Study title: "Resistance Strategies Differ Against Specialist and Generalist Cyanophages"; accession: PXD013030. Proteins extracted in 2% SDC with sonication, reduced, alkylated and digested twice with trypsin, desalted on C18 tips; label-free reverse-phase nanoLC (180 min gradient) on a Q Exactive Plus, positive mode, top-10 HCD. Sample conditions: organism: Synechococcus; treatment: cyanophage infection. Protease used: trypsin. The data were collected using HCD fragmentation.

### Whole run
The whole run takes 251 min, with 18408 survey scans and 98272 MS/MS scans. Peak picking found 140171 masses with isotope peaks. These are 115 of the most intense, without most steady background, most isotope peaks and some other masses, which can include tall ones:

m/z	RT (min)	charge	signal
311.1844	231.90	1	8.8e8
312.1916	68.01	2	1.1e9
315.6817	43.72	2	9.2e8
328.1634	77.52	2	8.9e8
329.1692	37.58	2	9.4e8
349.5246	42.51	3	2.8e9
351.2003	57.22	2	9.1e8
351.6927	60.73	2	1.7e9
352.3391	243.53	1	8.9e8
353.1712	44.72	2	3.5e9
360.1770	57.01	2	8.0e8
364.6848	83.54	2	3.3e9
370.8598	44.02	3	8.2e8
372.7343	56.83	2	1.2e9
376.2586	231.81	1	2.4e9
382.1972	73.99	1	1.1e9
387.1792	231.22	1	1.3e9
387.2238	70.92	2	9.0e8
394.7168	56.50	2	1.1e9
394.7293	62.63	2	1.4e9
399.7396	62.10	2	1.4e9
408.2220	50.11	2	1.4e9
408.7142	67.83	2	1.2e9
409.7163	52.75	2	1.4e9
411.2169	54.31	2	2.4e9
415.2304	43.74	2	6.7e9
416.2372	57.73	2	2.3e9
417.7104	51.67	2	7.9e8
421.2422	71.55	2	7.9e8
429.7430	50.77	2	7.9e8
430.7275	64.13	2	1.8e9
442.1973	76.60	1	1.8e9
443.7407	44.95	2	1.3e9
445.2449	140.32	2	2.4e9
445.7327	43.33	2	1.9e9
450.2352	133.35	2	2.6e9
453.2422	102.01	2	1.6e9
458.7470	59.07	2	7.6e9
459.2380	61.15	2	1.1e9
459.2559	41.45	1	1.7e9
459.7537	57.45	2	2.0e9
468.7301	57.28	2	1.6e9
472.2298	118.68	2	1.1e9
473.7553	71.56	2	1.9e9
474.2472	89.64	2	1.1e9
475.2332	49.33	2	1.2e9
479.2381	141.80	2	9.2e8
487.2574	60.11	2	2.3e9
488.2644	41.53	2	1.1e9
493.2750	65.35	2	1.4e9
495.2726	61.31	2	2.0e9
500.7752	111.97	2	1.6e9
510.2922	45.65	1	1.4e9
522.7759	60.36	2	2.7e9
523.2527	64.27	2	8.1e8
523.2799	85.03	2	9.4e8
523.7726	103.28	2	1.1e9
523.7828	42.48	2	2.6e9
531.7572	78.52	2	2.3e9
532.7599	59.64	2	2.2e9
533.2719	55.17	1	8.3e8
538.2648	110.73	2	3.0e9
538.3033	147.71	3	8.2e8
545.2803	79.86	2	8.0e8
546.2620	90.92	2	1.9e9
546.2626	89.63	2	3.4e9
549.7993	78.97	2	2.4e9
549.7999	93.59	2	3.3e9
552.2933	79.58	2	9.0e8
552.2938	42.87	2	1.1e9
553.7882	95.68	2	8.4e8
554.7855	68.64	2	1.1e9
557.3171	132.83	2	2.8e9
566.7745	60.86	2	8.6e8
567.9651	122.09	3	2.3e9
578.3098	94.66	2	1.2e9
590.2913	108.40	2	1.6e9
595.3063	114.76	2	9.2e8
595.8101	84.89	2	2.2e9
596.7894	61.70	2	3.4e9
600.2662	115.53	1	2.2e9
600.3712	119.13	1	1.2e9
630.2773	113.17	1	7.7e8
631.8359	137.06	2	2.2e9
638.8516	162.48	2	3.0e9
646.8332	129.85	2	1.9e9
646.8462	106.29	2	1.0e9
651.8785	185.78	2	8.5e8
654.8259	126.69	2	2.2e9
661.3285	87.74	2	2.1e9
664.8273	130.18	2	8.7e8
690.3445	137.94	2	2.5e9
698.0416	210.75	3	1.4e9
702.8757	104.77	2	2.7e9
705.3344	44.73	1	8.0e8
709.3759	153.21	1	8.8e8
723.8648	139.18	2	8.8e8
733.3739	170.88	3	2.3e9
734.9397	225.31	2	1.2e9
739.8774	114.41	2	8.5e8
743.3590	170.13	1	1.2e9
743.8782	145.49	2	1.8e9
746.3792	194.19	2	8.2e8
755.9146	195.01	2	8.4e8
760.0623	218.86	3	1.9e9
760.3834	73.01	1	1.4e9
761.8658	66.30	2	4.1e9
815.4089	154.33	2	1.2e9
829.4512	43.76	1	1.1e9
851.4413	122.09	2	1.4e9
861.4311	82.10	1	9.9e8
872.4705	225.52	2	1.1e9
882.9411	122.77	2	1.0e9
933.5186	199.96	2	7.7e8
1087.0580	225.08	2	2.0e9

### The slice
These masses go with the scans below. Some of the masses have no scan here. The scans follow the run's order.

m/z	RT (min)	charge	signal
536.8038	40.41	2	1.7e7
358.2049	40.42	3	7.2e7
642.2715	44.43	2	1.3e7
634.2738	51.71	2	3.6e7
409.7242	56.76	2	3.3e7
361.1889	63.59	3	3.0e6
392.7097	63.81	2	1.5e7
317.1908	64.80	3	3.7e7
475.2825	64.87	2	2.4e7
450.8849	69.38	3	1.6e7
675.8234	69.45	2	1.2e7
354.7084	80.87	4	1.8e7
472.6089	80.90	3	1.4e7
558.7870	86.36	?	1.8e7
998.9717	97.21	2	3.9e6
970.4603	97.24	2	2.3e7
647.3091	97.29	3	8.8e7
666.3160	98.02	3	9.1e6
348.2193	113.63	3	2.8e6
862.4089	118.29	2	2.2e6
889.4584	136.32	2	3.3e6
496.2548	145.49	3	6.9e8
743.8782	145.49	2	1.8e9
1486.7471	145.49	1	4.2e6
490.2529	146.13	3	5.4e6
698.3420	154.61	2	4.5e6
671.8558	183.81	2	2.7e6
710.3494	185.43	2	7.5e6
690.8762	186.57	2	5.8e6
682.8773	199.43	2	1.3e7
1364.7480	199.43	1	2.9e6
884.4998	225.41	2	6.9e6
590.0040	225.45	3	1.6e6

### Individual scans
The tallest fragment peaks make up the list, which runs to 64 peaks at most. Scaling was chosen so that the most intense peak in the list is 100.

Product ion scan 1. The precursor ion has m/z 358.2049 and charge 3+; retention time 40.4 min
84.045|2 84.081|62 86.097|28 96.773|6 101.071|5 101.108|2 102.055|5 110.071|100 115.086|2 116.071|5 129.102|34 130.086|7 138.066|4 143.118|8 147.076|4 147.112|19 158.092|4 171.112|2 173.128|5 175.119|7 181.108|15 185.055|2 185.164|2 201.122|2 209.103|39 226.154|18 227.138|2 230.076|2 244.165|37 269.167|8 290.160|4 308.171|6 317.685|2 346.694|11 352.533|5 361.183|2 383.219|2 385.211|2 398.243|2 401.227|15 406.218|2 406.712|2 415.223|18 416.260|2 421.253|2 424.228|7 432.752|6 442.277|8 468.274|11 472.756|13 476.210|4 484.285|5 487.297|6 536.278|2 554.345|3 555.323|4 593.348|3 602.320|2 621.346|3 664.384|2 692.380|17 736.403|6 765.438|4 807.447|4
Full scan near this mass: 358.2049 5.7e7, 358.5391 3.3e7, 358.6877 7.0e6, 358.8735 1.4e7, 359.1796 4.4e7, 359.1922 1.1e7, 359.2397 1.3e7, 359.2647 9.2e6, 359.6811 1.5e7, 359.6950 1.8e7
Peak identities: 84.081 immonium K-NH3; 86.097 immonium L/I; 101.108 immonium K; 110.071 immonium H; 129.102 y1-H2O; 130.086 y1-NH3; 143.118 AV-CO internal; 147.112 y1; 171.112 AV internal; 181.108 a2; 209.103 b2; 226.154 y2-H2O; 227.138 y2-NH3; 244.165 y2; 269.167 y4++; 290.160 b3-H2O; 308.171 b3; 346.694 b6++; 352.533 precursor-NH3+++; 383.219 y6++; 406.218 b7-H2O++; 406.712 b7-NH3++; 415.223 b7++; 421.253 b4; 432.752 y7++; 468.274 y8++; 484.285 VIDR internal; 536.278 b5; 664.384 a6; 692.380 b6; 765.438 y6
Best match: HAVIDRHPK (99%)

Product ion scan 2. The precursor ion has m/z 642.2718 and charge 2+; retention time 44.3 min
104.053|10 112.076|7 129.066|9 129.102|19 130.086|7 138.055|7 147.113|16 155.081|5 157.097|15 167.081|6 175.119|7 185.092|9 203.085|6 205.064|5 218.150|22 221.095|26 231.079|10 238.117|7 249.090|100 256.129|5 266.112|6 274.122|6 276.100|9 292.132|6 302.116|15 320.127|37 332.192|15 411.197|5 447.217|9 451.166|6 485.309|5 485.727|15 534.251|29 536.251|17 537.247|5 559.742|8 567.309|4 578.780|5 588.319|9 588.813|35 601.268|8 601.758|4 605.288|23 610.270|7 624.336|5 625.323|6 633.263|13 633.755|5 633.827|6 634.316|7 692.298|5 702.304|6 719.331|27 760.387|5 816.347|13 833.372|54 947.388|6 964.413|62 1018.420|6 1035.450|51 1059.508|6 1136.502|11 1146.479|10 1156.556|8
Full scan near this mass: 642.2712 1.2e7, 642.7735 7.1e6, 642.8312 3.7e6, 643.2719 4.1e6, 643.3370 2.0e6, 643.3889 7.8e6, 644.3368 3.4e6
Peak identities: 104.053 immonium M; 129.102 y1-H2O; 130.086 y1-NH3; 147.113 y1; 185.092 b2-CH4SO; 203.085 AM internal; 218.150 y2; 221.095 a2; 231.079 b2-H2O; 249.090 b2; 256.129 b3-CH4SO; 292.132 a3; 302.116 b3-H2O; 320.127 b3; 332.192 y3; 447.217 y4; 451.166 b4; 534.251 y5; 559.742 y11-H2O++; 605.288 y6; 610.270 precursor-CH4SO++; 633.263 precursor-H2O++; 633.755 precursor-NH3++; 702.304 y7-NH3; 719.331 y7; 816.347 y8-NH3; 833.372 y8; 947.388 y9-NH3; 964.413 y9; 1018.420 y10-NH3; 1035.450 y10; 1136.502 y11
Best match: M(ox)TAMNNASDNAK (99%)

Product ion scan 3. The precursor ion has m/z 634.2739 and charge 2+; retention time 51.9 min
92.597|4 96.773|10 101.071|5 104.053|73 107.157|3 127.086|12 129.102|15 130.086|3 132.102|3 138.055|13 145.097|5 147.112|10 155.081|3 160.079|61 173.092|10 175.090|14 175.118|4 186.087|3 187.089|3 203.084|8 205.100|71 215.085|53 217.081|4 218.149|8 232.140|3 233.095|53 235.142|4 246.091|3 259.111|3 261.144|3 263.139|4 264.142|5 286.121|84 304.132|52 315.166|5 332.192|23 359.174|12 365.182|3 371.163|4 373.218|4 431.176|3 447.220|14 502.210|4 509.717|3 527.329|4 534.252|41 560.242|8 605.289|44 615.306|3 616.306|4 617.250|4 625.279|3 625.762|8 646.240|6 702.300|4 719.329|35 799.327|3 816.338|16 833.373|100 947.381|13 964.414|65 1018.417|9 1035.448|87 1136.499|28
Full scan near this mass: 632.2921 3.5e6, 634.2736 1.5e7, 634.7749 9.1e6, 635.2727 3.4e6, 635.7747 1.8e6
Compared with scan 2, the neutral mass is about 16.00 Da lighter. The peaks in common include that scan's y4, y5, y6, y7, y8, y9, y10 and y11. Moved by the same mass: that scan's b2 to 233.095, b3 to 304.132.
Peak identities: 104.053 immonium M; 129.102 y1-H2O; 130.086 y1-NH3; 145.097 TA-CO internal; 147.112 y1; 155.081 TA-H2O internal; 173.092 TA internal; 175.090 AM-CO internal; 186.087 NA internal; 203.084 AM internal; 205.100 a2; 215.085 b2-H2O; 218.149 y2; 233.095 b2; 246.091 MN internal; 286.121 b3-H2O; 304.132 b3; 315.166 y3-NH3; 332.192 y3; 447.220 y4; 509.717 y10-NH3++; 534.252 y5; 560.242 y11-NH3++; 605.289 y6; 625.762 precursor-NH3++; 702.300 y7-NH3; 719.329 y7; 833.373 y8; 947.381 y9-NH3; 964.414 y9; 1018.417 y10-NH3; 1035.448 y10; 1136.499 y11
Best match: MTAMNNASDNAK (99%)

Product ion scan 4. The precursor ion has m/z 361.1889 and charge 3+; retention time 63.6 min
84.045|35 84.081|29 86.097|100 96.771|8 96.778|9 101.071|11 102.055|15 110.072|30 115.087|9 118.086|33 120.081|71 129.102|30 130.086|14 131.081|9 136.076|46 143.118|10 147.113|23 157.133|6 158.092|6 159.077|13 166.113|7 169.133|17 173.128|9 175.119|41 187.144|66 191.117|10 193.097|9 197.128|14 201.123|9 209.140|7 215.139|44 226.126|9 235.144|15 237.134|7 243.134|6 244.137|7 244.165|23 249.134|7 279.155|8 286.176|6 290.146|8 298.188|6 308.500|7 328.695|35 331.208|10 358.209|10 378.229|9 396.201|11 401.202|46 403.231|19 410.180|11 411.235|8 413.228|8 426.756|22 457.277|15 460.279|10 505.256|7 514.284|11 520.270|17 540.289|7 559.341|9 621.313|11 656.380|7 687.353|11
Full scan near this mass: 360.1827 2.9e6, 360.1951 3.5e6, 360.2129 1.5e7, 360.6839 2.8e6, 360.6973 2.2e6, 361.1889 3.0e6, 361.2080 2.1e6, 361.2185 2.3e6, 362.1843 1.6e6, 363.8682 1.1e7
Peak identities: 86.097 immonium L/I; 110.072 immonium H; 120.081 immonium F; 131.081 a2; 158.092 y1-NH3; 159.077 b2; 175.119 y1; 290.146 y2; 308.500 y7+++; 403.231 y3; 540.289 y4; 687.353 y5
Best match: ASHVFHIDR (99%)

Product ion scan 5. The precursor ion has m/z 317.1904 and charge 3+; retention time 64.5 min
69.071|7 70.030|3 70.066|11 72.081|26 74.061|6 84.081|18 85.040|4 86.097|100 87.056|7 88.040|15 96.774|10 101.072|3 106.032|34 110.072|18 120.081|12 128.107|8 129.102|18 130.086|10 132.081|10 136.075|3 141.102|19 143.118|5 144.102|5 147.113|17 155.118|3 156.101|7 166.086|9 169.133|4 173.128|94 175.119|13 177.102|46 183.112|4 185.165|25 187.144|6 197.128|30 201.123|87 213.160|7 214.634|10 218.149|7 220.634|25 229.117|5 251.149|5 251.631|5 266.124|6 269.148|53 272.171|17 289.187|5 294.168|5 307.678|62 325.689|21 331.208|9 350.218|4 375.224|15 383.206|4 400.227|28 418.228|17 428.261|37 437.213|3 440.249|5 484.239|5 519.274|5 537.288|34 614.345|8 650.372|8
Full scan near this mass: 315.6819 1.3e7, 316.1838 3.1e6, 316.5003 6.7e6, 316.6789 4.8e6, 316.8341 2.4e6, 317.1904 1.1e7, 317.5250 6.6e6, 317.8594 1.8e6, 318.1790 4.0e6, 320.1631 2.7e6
Peak identities: 70.066 immonium P; 72.081 immonium V; 86.097 immonium L/I; 101.072 immonium Q; 110.072 immonium H; 173.128 a2; 175.119 y1; 183.112 b2-H2O; 185.165 IV-CO internal; 201.123 b2; 213.160 IV internal; 251.149 LH internal; 266.124 HQ internal; 269.148 y4++; 272.171 y2; 325.689 y5++; 350.218 VLH internal; 375.224 y6++; 383.206 y3-NH3; 400.227 y3; 519.274 y4-H2O; 537.288 y4; 650.372 y5
Best match: SIVLHQPR (99%)

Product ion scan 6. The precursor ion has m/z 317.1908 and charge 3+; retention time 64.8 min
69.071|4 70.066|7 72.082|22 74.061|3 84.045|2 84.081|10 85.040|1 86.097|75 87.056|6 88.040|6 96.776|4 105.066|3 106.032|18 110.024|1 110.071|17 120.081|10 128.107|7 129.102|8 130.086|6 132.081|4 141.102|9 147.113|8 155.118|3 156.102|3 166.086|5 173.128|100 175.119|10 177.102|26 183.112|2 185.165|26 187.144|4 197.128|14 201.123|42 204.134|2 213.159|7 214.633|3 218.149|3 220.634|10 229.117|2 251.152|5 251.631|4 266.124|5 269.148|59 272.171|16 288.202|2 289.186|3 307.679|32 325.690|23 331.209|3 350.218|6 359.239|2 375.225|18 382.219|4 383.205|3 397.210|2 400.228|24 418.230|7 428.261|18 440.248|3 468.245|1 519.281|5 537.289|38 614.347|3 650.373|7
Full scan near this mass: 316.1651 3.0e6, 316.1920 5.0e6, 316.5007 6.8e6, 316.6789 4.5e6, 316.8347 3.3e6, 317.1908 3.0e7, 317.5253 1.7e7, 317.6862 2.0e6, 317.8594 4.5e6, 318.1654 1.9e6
The same precursor as scan 5 and at about the same time. Shared peaks include scan 5's y1, y2, y3, y4, y4++, y5, y5++ and y6++.
Peak identities: 70.066 immonium P; 72.082 immonium V; 84.045 immonium Q-NH3; 86.097 immonium L/I; 110.071 immonium H; 173.128 a2; 175.119 y1; 183.112 b2-H2O; 185.165 IV-CO internal; 201.123 b2; 213.159 IV internal; 251.152 LH internal; 266.124 HQ internal; 269.148 y4++; 272.171 y2; 325.690 y5++; 350.218 VLH internal; 375.225 y6++; 382.219 y3-H2O; 383.205 y3-NH3; 400.228 y3; 519.281 y4-H2O; 537.289 y4; 650.373 y5
Best match: SIVLHQPR (99%)

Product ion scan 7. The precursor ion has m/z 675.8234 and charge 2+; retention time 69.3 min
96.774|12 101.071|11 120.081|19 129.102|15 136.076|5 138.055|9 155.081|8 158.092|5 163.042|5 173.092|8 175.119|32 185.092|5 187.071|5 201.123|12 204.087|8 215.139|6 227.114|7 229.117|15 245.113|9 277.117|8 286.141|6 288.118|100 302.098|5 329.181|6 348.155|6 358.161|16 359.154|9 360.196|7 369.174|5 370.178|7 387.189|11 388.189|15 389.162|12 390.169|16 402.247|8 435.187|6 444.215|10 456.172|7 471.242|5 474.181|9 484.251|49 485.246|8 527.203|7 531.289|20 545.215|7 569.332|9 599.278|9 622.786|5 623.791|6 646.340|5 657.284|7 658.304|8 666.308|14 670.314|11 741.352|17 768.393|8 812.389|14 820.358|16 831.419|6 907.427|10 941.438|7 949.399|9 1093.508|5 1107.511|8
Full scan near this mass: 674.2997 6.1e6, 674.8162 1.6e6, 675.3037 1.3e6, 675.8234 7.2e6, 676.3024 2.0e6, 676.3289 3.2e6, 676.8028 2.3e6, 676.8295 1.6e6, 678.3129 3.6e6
Peak identities: 101.071 immonium Q; 120.081 immonium F; 158.092 y1-NH3; 175.119 y1; 227.114 b2-NH3; 302.098 GDE internal; 402.247 y3; 444.215 b4; 531.289 y4; 623.791 y11-NH3++; 820.358 b8; 907.427 y8; 949.399 b9; 1107.511 y10
Best match: SRAEGFGDEVQR (90%)

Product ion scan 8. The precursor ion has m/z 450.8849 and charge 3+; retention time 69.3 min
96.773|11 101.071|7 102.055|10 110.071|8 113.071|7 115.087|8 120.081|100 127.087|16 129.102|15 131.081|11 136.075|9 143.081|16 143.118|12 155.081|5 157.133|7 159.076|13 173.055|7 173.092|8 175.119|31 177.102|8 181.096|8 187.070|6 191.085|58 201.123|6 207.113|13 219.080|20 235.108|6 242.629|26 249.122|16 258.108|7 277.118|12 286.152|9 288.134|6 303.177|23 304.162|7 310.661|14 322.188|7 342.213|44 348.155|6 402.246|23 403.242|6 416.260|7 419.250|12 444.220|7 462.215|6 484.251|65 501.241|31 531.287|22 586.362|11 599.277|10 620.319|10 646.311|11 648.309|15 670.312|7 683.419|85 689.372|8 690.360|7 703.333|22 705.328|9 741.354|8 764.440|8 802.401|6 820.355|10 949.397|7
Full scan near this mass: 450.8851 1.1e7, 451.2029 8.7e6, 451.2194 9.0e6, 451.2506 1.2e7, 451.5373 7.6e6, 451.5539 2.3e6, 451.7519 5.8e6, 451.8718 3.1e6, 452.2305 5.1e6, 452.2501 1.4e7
The same neutral mass as scan 7, at another charge and at about the same time. Recurring here: scan 7's b4, b8, b9, y1, y3 and y4.
Peak identities: 101.071 immonium Q; 102.055 immonium E; 120.081 immonium F; 175.119 y1; 258.108 AEG internal; 286.152 y2-NH3; 303.177 y2; 402.246 y3; 444.220 b4; 501.241 b5; 531.287 y4; 646.311 y5; 648.309 b6; 703.333 y6; 705.328 b7; 820.355 b8; 949.397 b9
Best match: SRAEGFGDEVQR (99%)

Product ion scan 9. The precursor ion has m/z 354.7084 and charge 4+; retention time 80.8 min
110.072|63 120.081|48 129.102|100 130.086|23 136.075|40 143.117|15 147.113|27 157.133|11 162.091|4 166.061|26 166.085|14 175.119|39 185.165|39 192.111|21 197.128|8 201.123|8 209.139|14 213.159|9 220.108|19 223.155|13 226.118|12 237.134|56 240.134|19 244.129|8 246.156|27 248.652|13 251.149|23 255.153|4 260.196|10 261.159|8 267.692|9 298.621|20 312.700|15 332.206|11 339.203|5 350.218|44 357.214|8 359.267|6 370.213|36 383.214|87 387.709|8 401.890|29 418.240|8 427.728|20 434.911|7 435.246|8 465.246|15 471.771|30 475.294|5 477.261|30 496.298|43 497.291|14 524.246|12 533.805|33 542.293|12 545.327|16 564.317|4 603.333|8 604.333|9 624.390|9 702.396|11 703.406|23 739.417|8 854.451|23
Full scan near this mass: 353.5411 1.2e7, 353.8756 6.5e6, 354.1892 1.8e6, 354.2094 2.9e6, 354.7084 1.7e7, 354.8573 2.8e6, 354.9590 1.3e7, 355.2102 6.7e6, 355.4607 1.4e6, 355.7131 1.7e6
Peak identities: 110.072 immonium H; 175.119 y1; 185.165 a2; 192.111 y3++; 209.139 VH-CO internal; 213.159 b2; 223.155 HL-CO internal; 237.134 VH internal; 244.129 DK internal; 246.156 y2; 248.652 y4++; 251.149 HL internal; 312.700 y5++; 332.206 b3-H2O; 339.203 b6++; 350.218 b3; 357.214 DKI internal; 370.213 y6++; 383.214 y3; 387.709 b7-H2O++; 401.890 y10+++; 427.728 y7++; 434.911 y11+++; 435.246 y11+++ isotope; 465.246 HLVD internal; 477.261 y8++; 496.298 y4; 533.805 y9++; 624.390 y5; 739.417 y6; 854.451 y7
Best match: LVHLVDDKIHAR (99%)

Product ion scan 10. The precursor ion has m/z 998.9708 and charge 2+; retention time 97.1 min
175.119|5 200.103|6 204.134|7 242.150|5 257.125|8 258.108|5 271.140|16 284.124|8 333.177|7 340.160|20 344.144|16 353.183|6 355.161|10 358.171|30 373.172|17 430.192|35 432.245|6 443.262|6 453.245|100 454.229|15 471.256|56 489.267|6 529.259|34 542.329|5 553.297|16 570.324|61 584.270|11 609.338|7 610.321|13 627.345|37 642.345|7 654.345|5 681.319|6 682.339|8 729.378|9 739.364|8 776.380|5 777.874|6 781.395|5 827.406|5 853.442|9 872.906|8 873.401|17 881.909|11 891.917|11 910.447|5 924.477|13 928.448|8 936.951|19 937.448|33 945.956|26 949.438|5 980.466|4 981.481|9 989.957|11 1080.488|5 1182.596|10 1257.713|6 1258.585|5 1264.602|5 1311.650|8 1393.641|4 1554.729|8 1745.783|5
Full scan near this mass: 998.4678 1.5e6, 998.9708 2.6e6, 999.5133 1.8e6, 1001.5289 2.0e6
Peak identities: none
Best match: unassigned

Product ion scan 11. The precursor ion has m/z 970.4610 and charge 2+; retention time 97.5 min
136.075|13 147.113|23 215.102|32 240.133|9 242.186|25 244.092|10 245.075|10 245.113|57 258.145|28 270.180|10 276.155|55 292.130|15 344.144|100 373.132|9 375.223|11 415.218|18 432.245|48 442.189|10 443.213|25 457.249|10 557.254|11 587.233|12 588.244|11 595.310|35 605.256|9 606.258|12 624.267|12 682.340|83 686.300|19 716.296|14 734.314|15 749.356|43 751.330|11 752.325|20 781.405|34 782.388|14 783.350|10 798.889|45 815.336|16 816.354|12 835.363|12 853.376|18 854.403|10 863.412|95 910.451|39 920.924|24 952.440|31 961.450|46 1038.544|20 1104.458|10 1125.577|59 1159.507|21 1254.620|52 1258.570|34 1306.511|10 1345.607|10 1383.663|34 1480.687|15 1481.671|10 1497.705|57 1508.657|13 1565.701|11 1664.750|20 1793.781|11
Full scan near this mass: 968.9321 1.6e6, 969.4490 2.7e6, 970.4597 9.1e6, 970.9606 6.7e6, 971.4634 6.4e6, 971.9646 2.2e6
Peak identities: 136.075 immonium Y; 147.113 y1; 215.102 b2; 244.092 NE internal; 245.075 DE internal; 258.145 y2-H2O; 276.155 y2; 344.144 b3; 373.132 NEE internal; 375.223 y3; 415.218 y4-NH3; 432.245 y4; 443.213 b4; 557.254 b5; 595.310 y5; 682.340 y6; 686.300 b6; 749.356 y13++; 781.405 y7; 783.350 b14++; 798.889 y14++; 815.336 b7; 854.403 y15-H2O++; 863.412 y15++; 910.451 y8; 920.924 y16++; 961.450 precursor-H2O++; 1038.544 y9; 1125.577 y10; 1159.507 b10; 1254.620 y11; 1258.570 b11; 1345.607 b12; 1383.663 y12; 1480.687 y13-NH3; 1497.705 y13; 1565.701 b14; 1664.750 b15
Best match: VDEVNEESKEVSYGVEK (99%)

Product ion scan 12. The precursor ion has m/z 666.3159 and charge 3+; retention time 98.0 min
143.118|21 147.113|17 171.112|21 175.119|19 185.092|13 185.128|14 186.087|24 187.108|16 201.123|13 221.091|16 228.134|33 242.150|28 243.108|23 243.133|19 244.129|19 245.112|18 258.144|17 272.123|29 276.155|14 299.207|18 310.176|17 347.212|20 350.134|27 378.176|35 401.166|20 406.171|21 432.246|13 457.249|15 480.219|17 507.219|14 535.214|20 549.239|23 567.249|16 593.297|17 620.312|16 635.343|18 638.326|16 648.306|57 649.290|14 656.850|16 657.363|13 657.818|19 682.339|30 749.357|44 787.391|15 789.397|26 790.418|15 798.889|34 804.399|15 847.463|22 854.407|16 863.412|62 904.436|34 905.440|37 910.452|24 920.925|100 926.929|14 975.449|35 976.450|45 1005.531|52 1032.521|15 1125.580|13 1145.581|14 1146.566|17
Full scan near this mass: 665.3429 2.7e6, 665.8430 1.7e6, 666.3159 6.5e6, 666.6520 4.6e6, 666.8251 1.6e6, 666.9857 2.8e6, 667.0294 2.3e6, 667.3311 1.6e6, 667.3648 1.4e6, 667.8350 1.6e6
Compared with scan 11, the neutral mass is about 57.02 Da heavier. Shared peaks include that scan's y4, y6, y8, y10, y13++, y14++, y15++ and y16++. Moved by the same mass: scan 11's b2 to 272.123, b3 to 401.166.
Peak identities: 147.113 y1; 244.129 a2; 258.144 y2-H2O; 272.123 b2; 276.155 y2; 401.166 b3; 432.246 y4; 682.339 y6; 749.357 y13++; 798.889 y14++; 854.407 y15-H2O++; 863.412 y15++; 910.452 y8; 920.925 y16++; 1125.580 y10
Best match: (cam)-VDEVNEESKEVSYGVEK (75%)

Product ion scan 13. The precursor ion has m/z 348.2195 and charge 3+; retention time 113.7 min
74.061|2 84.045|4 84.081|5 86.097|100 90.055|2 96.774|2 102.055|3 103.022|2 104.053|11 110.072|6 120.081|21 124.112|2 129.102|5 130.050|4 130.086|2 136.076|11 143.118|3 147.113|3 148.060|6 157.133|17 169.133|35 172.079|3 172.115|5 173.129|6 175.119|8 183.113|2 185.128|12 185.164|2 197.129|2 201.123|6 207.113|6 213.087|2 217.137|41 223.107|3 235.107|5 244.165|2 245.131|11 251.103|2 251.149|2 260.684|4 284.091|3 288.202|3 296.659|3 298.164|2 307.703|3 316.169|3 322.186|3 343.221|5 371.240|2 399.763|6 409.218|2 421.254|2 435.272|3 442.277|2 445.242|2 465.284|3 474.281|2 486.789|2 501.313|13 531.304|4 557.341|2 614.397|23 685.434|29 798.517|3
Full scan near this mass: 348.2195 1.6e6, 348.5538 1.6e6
Peak identities: 74.061 y1++; 84.081 immonium K-NH3; 86.097 immonium L/I; 104.053 immonium M; 129.102 y1-H2O; 130.086 y1-NH3; 147.113 y1; 157.133 LA-CO internal; 185.128 LA internal; 217.137 a2; 244.165 y2; 245.131 b2; 307.703 y5++; 316.169 MLA internal; 343.221 y6++; 371.240 LTR internal; 399.763 y7++; 442.277 ALTR internal; 465.284 y8++; 501.313 y4; 614.397 y5; 685.434 y6; 798.517 y7
Best match: LMLALTRPK (99%)

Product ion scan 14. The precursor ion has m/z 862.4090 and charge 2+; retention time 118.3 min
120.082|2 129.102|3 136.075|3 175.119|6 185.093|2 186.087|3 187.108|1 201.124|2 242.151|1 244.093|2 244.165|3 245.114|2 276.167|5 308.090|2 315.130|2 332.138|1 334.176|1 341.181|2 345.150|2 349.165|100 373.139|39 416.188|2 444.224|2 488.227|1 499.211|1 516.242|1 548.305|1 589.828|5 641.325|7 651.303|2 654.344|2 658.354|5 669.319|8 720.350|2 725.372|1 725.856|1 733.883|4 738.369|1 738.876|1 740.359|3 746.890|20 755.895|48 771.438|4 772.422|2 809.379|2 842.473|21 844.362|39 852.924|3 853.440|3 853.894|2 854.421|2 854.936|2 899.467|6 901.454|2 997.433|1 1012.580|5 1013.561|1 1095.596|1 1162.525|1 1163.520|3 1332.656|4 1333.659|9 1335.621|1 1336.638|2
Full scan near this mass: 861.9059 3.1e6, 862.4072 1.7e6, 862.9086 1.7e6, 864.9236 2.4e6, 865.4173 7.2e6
Peak identities: none
Best match: no reliable match

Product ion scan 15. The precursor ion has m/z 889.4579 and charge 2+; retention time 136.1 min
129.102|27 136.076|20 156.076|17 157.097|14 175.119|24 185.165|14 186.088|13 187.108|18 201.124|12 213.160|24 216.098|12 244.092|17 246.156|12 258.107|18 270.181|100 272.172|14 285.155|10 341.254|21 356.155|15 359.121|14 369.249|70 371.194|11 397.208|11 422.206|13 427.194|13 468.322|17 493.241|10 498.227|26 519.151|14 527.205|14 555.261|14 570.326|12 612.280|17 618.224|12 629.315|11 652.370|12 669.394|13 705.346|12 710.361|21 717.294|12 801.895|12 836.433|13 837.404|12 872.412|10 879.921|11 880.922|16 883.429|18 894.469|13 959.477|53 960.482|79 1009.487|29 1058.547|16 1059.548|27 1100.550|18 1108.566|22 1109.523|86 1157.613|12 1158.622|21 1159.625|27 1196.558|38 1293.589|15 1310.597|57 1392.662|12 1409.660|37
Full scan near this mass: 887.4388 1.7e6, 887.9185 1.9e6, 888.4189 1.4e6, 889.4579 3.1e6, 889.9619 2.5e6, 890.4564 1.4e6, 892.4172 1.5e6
Peak identities: 156.076 y1; 185.165 IV-CO internal; 213.160 IV internal; 216.098 NT internal; 270.181 b3; 341.254 a4; 356.155 y3; 369.249 b4; 427.194 y4; 468.322 b5; 498.227 y5; 555.261 y11++; 652.370 b7-NH3; 669.394 b7; 705.346 y14++; 883.429 y9; 1109.523 y11; 1196.558 y12; 1293.589 y13-NH3; 1310.597 y13; 1392.662 y14-NH3; 1409.660 y14
Best match: GIVVVNSPEGNTIAAAEH (99%)

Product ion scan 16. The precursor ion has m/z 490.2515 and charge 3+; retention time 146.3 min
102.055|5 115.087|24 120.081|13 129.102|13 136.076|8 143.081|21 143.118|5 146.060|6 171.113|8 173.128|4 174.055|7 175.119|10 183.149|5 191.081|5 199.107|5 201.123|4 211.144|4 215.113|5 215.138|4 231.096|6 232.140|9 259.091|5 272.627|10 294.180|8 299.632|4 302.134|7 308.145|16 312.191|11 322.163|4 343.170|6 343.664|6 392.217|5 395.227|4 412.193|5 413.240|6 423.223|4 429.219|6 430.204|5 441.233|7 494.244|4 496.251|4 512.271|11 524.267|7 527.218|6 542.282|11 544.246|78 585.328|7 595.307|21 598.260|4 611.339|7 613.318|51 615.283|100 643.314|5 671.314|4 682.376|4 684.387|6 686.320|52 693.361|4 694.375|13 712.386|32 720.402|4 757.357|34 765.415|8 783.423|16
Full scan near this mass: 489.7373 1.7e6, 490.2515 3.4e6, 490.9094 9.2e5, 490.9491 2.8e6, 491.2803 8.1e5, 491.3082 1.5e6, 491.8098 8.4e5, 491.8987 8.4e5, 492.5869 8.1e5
Peak identities: 102.055 immonium E; 115.087 AA-CO internal; 143.081 AA internal; 171.113 a2; 175.119 y1; 183.149 PL-CO internal; 199.107 b2; 211.144 PL internal; 215.113 y4++; 215.138 LT internal; 231.096 TE internal; 232.140 y2; 272.627 y5++; 294.180 b3-H2O; 299.632 y6-NH3++; 302.134 TEA internal; 308.145 y6++; 312.191 b3; 343.170 y3-NH3; 343.664 y7++; 395.227 b4-H2O; 412.193 y4-NH3; 413.240 b4; 429.219 y4; 441.233 PLTE internal; 512.271 PLTEA internal; 524.267 b5-H2O; 527.218 y5-NH3; 542.282 b5; 544.246 y5; 595.307 b6-H2O; 598.260 y6-NH3; 611.339 PLTEAV internal; 613.318 b6; 615.283 y6; 684.387 a7; 686.320 y7; 694.375 b7-H2O; 712.386 b7; 757.357 y8; 765.415 b8-H2O; 783.423 b8
Best match: TPLTEAVAAADS(-h2o)QGR (85%)

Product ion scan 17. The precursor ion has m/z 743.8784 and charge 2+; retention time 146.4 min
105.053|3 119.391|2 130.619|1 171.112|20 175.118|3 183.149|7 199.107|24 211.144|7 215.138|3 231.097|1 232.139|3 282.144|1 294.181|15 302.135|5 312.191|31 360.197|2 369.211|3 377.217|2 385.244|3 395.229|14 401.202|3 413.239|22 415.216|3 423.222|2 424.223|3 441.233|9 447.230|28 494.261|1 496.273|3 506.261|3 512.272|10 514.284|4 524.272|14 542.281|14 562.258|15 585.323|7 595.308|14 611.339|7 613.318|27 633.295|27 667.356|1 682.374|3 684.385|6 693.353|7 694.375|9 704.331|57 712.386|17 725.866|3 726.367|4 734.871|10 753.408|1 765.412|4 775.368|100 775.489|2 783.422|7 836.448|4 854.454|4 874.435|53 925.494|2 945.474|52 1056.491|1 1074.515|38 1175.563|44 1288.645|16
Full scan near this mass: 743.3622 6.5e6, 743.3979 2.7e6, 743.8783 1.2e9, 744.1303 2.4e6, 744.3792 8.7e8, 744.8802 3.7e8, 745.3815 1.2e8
Relative to scan 16, the neutral mass is about 18.01 Da heavier. Recurring here: that scan's b3, b4, b5, b6, b7, b8, y1 and y2. Shifted by that mass: that scan's y4 to 447.230, y5 to 562.258, y6 to 633.295, y7 to 704.331, y8 to 775.368.
Peak identities: 171.112 a2; 175.118 y1; 183.149 PL-CO internal; 199.107 b2; 211.144 PL internal; 215.138 LT internal; 231.097 TE internal; 232.139 y2; 294.181 b3-H2O; 302.135 TEA internal; 312.191 b3; 360.197 y3; 385.244 a4; 395.229 b4-H2O; 401.202 TEAV internal; 413.239 b4; 415.216 LTEA internal; 441.233 PLTE internal; 447.230 y4; 512.272 PLTEA internal; 514.284 a5; 524.272 b5-H2O; 542.281 b5; 562.258 y5; 585.323 a6; 595.308 b6-H2O; 611.339 PLTEAV internal; 613.318 b6; 633.295 y6; 693.353 y14++; 694.375 b7-H2O; 704.331 y7; 712.386 b7; 734.871 precursor-H2O++; 765.412 b8-H2O; 775.368 y8; 783.422 b8; 836.448 b9-H2O; 854.454 b9; 874.435 y9; 925.494 b10; 945.474 y10; 1074.515 y11; 1175.563 y12; 1288.645 y13
Best match: TPLTEAVAAADSQGR (99%)

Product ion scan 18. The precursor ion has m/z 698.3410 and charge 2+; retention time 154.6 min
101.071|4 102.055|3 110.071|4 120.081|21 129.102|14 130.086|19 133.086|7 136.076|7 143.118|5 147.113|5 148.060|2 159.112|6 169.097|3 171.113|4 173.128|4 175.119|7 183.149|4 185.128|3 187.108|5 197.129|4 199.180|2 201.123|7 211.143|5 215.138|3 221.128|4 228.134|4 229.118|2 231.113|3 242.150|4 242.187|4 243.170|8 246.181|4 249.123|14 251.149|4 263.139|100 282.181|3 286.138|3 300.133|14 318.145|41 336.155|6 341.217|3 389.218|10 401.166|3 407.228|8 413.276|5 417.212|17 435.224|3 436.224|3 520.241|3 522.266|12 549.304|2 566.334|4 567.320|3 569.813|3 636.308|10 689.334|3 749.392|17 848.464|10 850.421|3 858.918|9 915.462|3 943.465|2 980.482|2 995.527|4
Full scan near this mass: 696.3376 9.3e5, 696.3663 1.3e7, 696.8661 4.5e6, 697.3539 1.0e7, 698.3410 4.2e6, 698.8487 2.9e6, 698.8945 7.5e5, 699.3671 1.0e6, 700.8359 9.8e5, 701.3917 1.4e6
Peak identities: 120.081 immonium F; 136.076 immonium Y; 143.118 a2; 171.113 b2; 175.119 y1; 286.138 b3; 401.166 b4; 522.266 y4; 636.308 y5; 749.392 y6; 848.464 y7; 995.527 y8
Best match: LGDDFVLNPSYR (90%)

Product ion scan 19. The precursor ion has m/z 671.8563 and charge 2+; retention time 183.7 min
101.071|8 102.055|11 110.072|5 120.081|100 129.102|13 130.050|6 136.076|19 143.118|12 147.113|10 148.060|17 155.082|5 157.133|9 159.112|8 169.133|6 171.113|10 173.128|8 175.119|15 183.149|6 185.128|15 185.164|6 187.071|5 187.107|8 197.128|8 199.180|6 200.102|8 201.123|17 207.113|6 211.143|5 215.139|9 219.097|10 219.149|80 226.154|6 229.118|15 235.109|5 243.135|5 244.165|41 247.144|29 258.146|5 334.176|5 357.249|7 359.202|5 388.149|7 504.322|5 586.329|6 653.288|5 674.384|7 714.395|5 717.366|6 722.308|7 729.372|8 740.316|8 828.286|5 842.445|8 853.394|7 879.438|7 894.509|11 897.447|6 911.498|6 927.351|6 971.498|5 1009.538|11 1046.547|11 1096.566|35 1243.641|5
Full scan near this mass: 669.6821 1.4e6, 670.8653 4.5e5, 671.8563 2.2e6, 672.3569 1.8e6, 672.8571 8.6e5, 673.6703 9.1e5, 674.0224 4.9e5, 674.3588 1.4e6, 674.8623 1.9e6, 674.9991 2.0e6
Peak identities: 120.081 immonium F; 129.102 y1-H2O; 147.113 y1; 183.149 IP-CO internal; 207.113 FS-CO internal; 211.143 IP internal; 219.149 a2; 226.154 y2-H2O; 235.109 FS internal; 244.165 y2; 247.144 b2; 334.176 b3; 357.249 y3; 504.322 y4; 722.308 b7-H2O; 740.316 b7; 894.509 y8; 1009.538 y9; 1096.566 y10; 1243.641 y11
Best match: VFSDGSFVFIPK (99%)

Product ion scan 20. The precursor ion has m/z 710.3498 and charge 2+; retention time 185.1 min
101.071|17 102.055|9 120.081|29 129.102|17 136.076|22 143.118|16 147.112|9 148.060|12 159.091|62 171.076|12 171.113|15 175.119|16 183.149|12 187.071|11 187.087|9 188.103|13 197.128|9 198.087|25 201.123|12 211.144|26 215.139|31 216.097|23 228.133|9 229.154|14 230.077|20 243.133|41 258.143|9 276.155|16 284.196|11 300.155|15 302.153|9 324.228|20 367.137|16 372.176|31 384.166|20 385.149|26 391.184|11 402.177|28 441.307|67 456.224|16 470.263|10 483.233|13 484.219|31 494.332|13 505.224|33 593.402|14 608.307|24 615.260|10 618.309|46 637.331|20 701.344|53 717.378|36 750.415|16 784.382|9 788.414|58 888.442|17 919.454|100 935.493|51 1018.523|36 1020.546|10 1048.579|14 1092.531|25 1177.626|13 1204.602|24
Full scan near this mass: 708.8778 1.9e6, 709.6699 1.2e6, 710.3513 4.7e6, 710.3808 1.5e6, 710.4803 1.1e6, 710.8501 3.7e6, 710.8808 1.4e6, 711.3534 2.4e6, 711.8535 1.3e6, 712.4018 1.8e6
Peak identities: 101.071 a1; 102.055 immonium E; 129.102 y1-H2O; 143.118 AV-CO internal; 147.112 y1; 159.091 immonium W; 171.113 AV internal; 188.103 a2; 198.087 b2-H2O; 216.097 b2; 228.133 IN internal; 230.077 ND internal; 258.143 y2-H2O; 276.155 y2; 284.196 AVI internal; 302.153 VMA internal; 384.166 b3-H2O; 385.149 b3-NH3; 391.184 y3; 402.177 b3; 483.233 b4-H2O; 484.219 b4-NH3; 505.224 y4; 615.260 b5-NH3; 618.309 y5; 701.344 precursor-H2O++; 717.378 y6; 784.382 b7-H2O; 788.414 y7; 919.454 y8; 1018.523 y9; 1204.602 y10
Best match: QSWVMAVINDEK (99%)

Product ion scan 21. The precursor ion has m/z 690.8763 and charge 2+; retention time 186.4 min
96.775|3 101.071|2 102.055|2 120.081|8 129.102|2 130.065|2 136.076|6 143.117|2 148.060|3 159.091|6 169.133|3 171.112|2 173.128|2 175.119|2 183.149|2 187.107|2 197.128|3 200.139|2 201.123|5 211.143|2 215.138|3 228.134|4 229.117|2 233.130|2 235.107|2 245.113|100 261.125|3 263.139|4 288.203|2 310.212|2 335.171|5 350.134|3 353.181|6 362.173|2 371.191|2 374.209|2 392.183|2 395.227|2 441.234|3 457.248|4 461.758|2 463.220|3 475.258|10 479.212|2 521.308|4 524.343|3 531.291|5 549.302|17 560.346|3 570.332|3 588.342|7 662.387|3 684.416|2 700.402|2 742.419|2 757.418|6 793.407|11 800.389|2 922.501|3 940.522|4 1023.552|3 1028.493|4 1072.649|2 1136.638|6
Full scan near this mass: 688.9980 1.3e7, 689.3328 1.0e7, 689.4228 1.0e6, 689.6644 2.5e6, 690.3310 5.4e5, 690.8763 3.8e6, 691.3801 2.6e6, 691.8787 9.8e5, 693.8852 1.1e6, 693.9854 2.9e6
Peak identities: 102.055 immonium E; 148.060 y1; 183.149 IP-CO internal; 197.128 b2-H2O; 211.143 IP internal; 215.138 b2; 233.130 LM(ox)-CO internal; 245.113 y2; 261.125 LM(ox) internal; 310.212 b3-H2O; 353.181 PGPT internal; 362.173 TLM(ox) internal; 374.209 LM(ox)I internal; 395.227 PTPV internal; 441.234 y4; 457.248 b4-H2O; 475.258 b4; 524.343 b5-CH4SO; 549.302 PGPTPV internal; 560.346 a5; 570.332 b5-H2O; 588.342 b5; 742.419 b7; 793.407 y8; 922.501 b9-H2O; 940.522 b9; 1136.638 b11
Best match: LTLM(ox)IPGPTPVPE (99%)

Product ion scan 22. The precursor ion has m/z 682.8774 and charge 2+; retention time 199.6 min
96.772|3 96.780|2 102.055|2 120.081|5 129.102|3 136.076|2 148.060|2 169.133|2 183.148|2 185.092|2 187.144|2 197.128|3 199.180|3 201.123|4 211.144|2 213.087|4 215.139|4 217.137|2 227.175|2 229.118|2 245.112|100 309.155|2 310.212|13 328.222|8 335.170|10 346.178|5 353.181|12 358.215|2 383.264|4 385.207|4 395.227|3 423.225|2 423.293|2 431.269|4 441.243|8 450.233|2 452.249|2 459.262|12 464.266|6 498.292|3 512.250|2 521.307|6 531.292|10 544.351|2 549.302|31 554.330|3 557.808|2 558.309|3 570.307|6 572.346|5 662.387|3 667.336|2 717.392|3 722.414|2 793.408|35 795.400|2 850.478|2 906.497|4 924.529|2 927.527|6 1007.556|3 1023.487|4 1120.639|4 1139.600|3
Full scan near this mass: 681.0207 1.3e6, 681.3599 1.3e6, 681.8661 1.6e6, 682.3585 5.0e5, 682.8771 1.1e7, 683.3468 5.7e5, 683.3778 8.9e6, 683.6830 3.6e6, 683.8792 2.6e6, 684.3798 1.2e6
Against scan 21, this peptide measures about 16.00 Da lighter. Recurring here: scan 21's b2, y1, y2 and y8. Shifted by that mass: that scan's b4 to 459.262, b5 to 572.346, b11 to 1120.639.
Peak identities: 102.055 immonium E; 148.060 y1; 183.148 IP-CO internal; 187.144 a2; 197.128 b2-H2O; 211.144 IP internal; 215.139 b2; 245.112 y2; 310.212 b3-H2O; 328.222 b3; 346.178 TLM internal; 353.181 PGPT internal; 358.215 LMI internal; 395.227 PTPV internal; 423.225 y4-H2O; 431.269 a4; 450.233 PGPTP internal; 459.262 b4; 544.351 a5; 549.302 PGPTPV internal; 554.330 b5-H2O; 572.346 b5; 793.408 y8; 906.497 y9; 1120.639 b11
Best match: LTLMIPGPTPVPE (99%)

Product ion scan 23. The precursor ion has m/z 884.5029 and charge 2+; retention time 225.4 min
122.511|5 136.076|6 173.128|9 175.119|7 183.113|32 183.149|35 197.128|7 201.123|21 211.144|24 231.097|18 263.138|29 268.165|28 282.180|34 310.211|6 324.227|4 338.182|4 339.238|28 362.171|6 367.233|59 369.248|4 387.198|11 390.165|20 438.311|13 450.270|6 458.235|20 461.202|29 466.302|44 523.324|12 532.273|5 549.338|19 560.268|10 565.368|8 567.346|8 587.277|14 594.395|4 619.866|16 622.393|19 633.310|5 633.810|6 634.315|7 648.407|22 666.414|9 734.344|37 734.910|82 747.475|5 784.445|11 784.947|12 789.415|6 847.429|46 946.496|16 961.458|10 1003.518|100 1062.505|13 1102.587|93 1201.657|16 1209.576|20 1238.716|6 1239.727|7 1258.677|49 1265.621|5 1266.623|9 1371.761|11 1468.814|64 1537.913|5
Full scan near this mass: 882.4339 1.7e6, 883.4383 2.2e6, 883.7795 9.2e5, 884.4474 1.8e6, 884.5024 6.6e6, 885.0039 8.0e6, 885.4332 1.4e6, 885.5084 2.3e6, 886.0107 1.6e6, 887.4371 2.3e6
Peak identities: 173.128 a2; 183.113 b2-H2O; 183.149 PL-CO internal; 197.128 VP internal; 201.123 b2; 211.144 PL internal; 231.097 y2; 268.165 PLG internal; 282.180 b3-H2O; 310.211 VPL internal; 367.233 VPLG internal; 369.248 LGVV internal; 387.198 y3; 458.235 y4; 466.302 PLGVV internal; 523.324 PLGVVG internal; 549.338 b6-H2O; 567.346 b6; 587.277 y5; 648.407 b7-H2O; 666.414 b7; 734.344 y6; 734.910 y14++; 747.475 b8-H2O; 784.445 y15++; 784.947 y15++ isotope; 847.429 y7; 946.496 y8; 1003.518 y9; 1102.587 y10; 1201.657 y11; 1258.677 y12; 1371.761 y13; 1468.814 y14; 1537.913 b15
Best match: ISVPLGVVGVIFEARPD (99%)

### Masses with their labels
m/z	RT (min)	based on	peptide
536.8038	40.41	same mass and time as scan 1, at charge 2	HAVIDRHPK
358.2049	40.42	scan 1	HAVIDRHPK
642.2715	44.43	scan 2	M(ox)TAMNNASDNAK
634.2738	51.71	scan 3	MTAMNNASDNAK
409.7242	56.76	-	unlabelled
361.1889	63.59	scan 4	ASHVFHIDR
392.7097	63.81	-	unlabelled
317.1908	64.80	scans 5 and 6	SIVLHQPR
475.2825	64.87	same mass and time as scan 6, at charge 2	SIVLHQPR
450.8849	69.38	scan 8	SRAEGFGDEVQR
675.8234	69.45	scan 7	SRAEGFGDEVQR
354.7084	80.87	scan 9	LVHLVDDKIHAR
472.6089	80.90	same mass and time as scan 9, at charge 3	LVHLVDDKIHAR
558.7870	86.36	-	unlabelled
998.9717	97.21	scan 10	unlabelled
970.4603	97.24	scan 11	VDEVNEESKEVSYGVEK
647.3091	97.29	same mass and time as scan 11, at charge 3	VDEVNEESKEVSYGVEK
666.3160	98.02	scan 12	(cam)-VDEVNEESKEVSYGVEK (uncertain)
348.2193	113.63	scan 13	LMLALTRPK
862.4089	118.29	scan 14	unlabelled
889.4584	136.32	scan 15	GIVVVNSPEGNTIAAAEH
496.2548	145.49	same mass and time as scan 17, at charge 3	TPLTEAVAAADSQGR
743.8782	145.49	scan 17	TPLTEAVAAADSQGR
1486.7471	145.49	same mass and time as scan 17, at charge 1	TPLTEAVAAADSQGR
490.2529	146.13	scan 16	TPLTEAVAAADS(-h2o)QGR
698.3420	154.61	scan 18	LGDDFVLNPSYR
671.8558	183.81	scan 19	VFSDGSFVFIPK
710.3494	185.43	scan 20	QSWVMAVINDEK
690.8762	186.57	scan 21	LTLM(ox)IPGPTPVPE
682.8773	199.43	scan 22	LTLMIPGPTPVPE
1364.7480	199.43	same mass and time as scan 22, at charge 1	LTLMIPGPTPVPE
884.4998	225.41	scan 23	ISVPLGVVGVIFEARPD
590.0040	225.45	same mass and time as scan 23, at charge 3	ISVPLGVVGVIFEARPD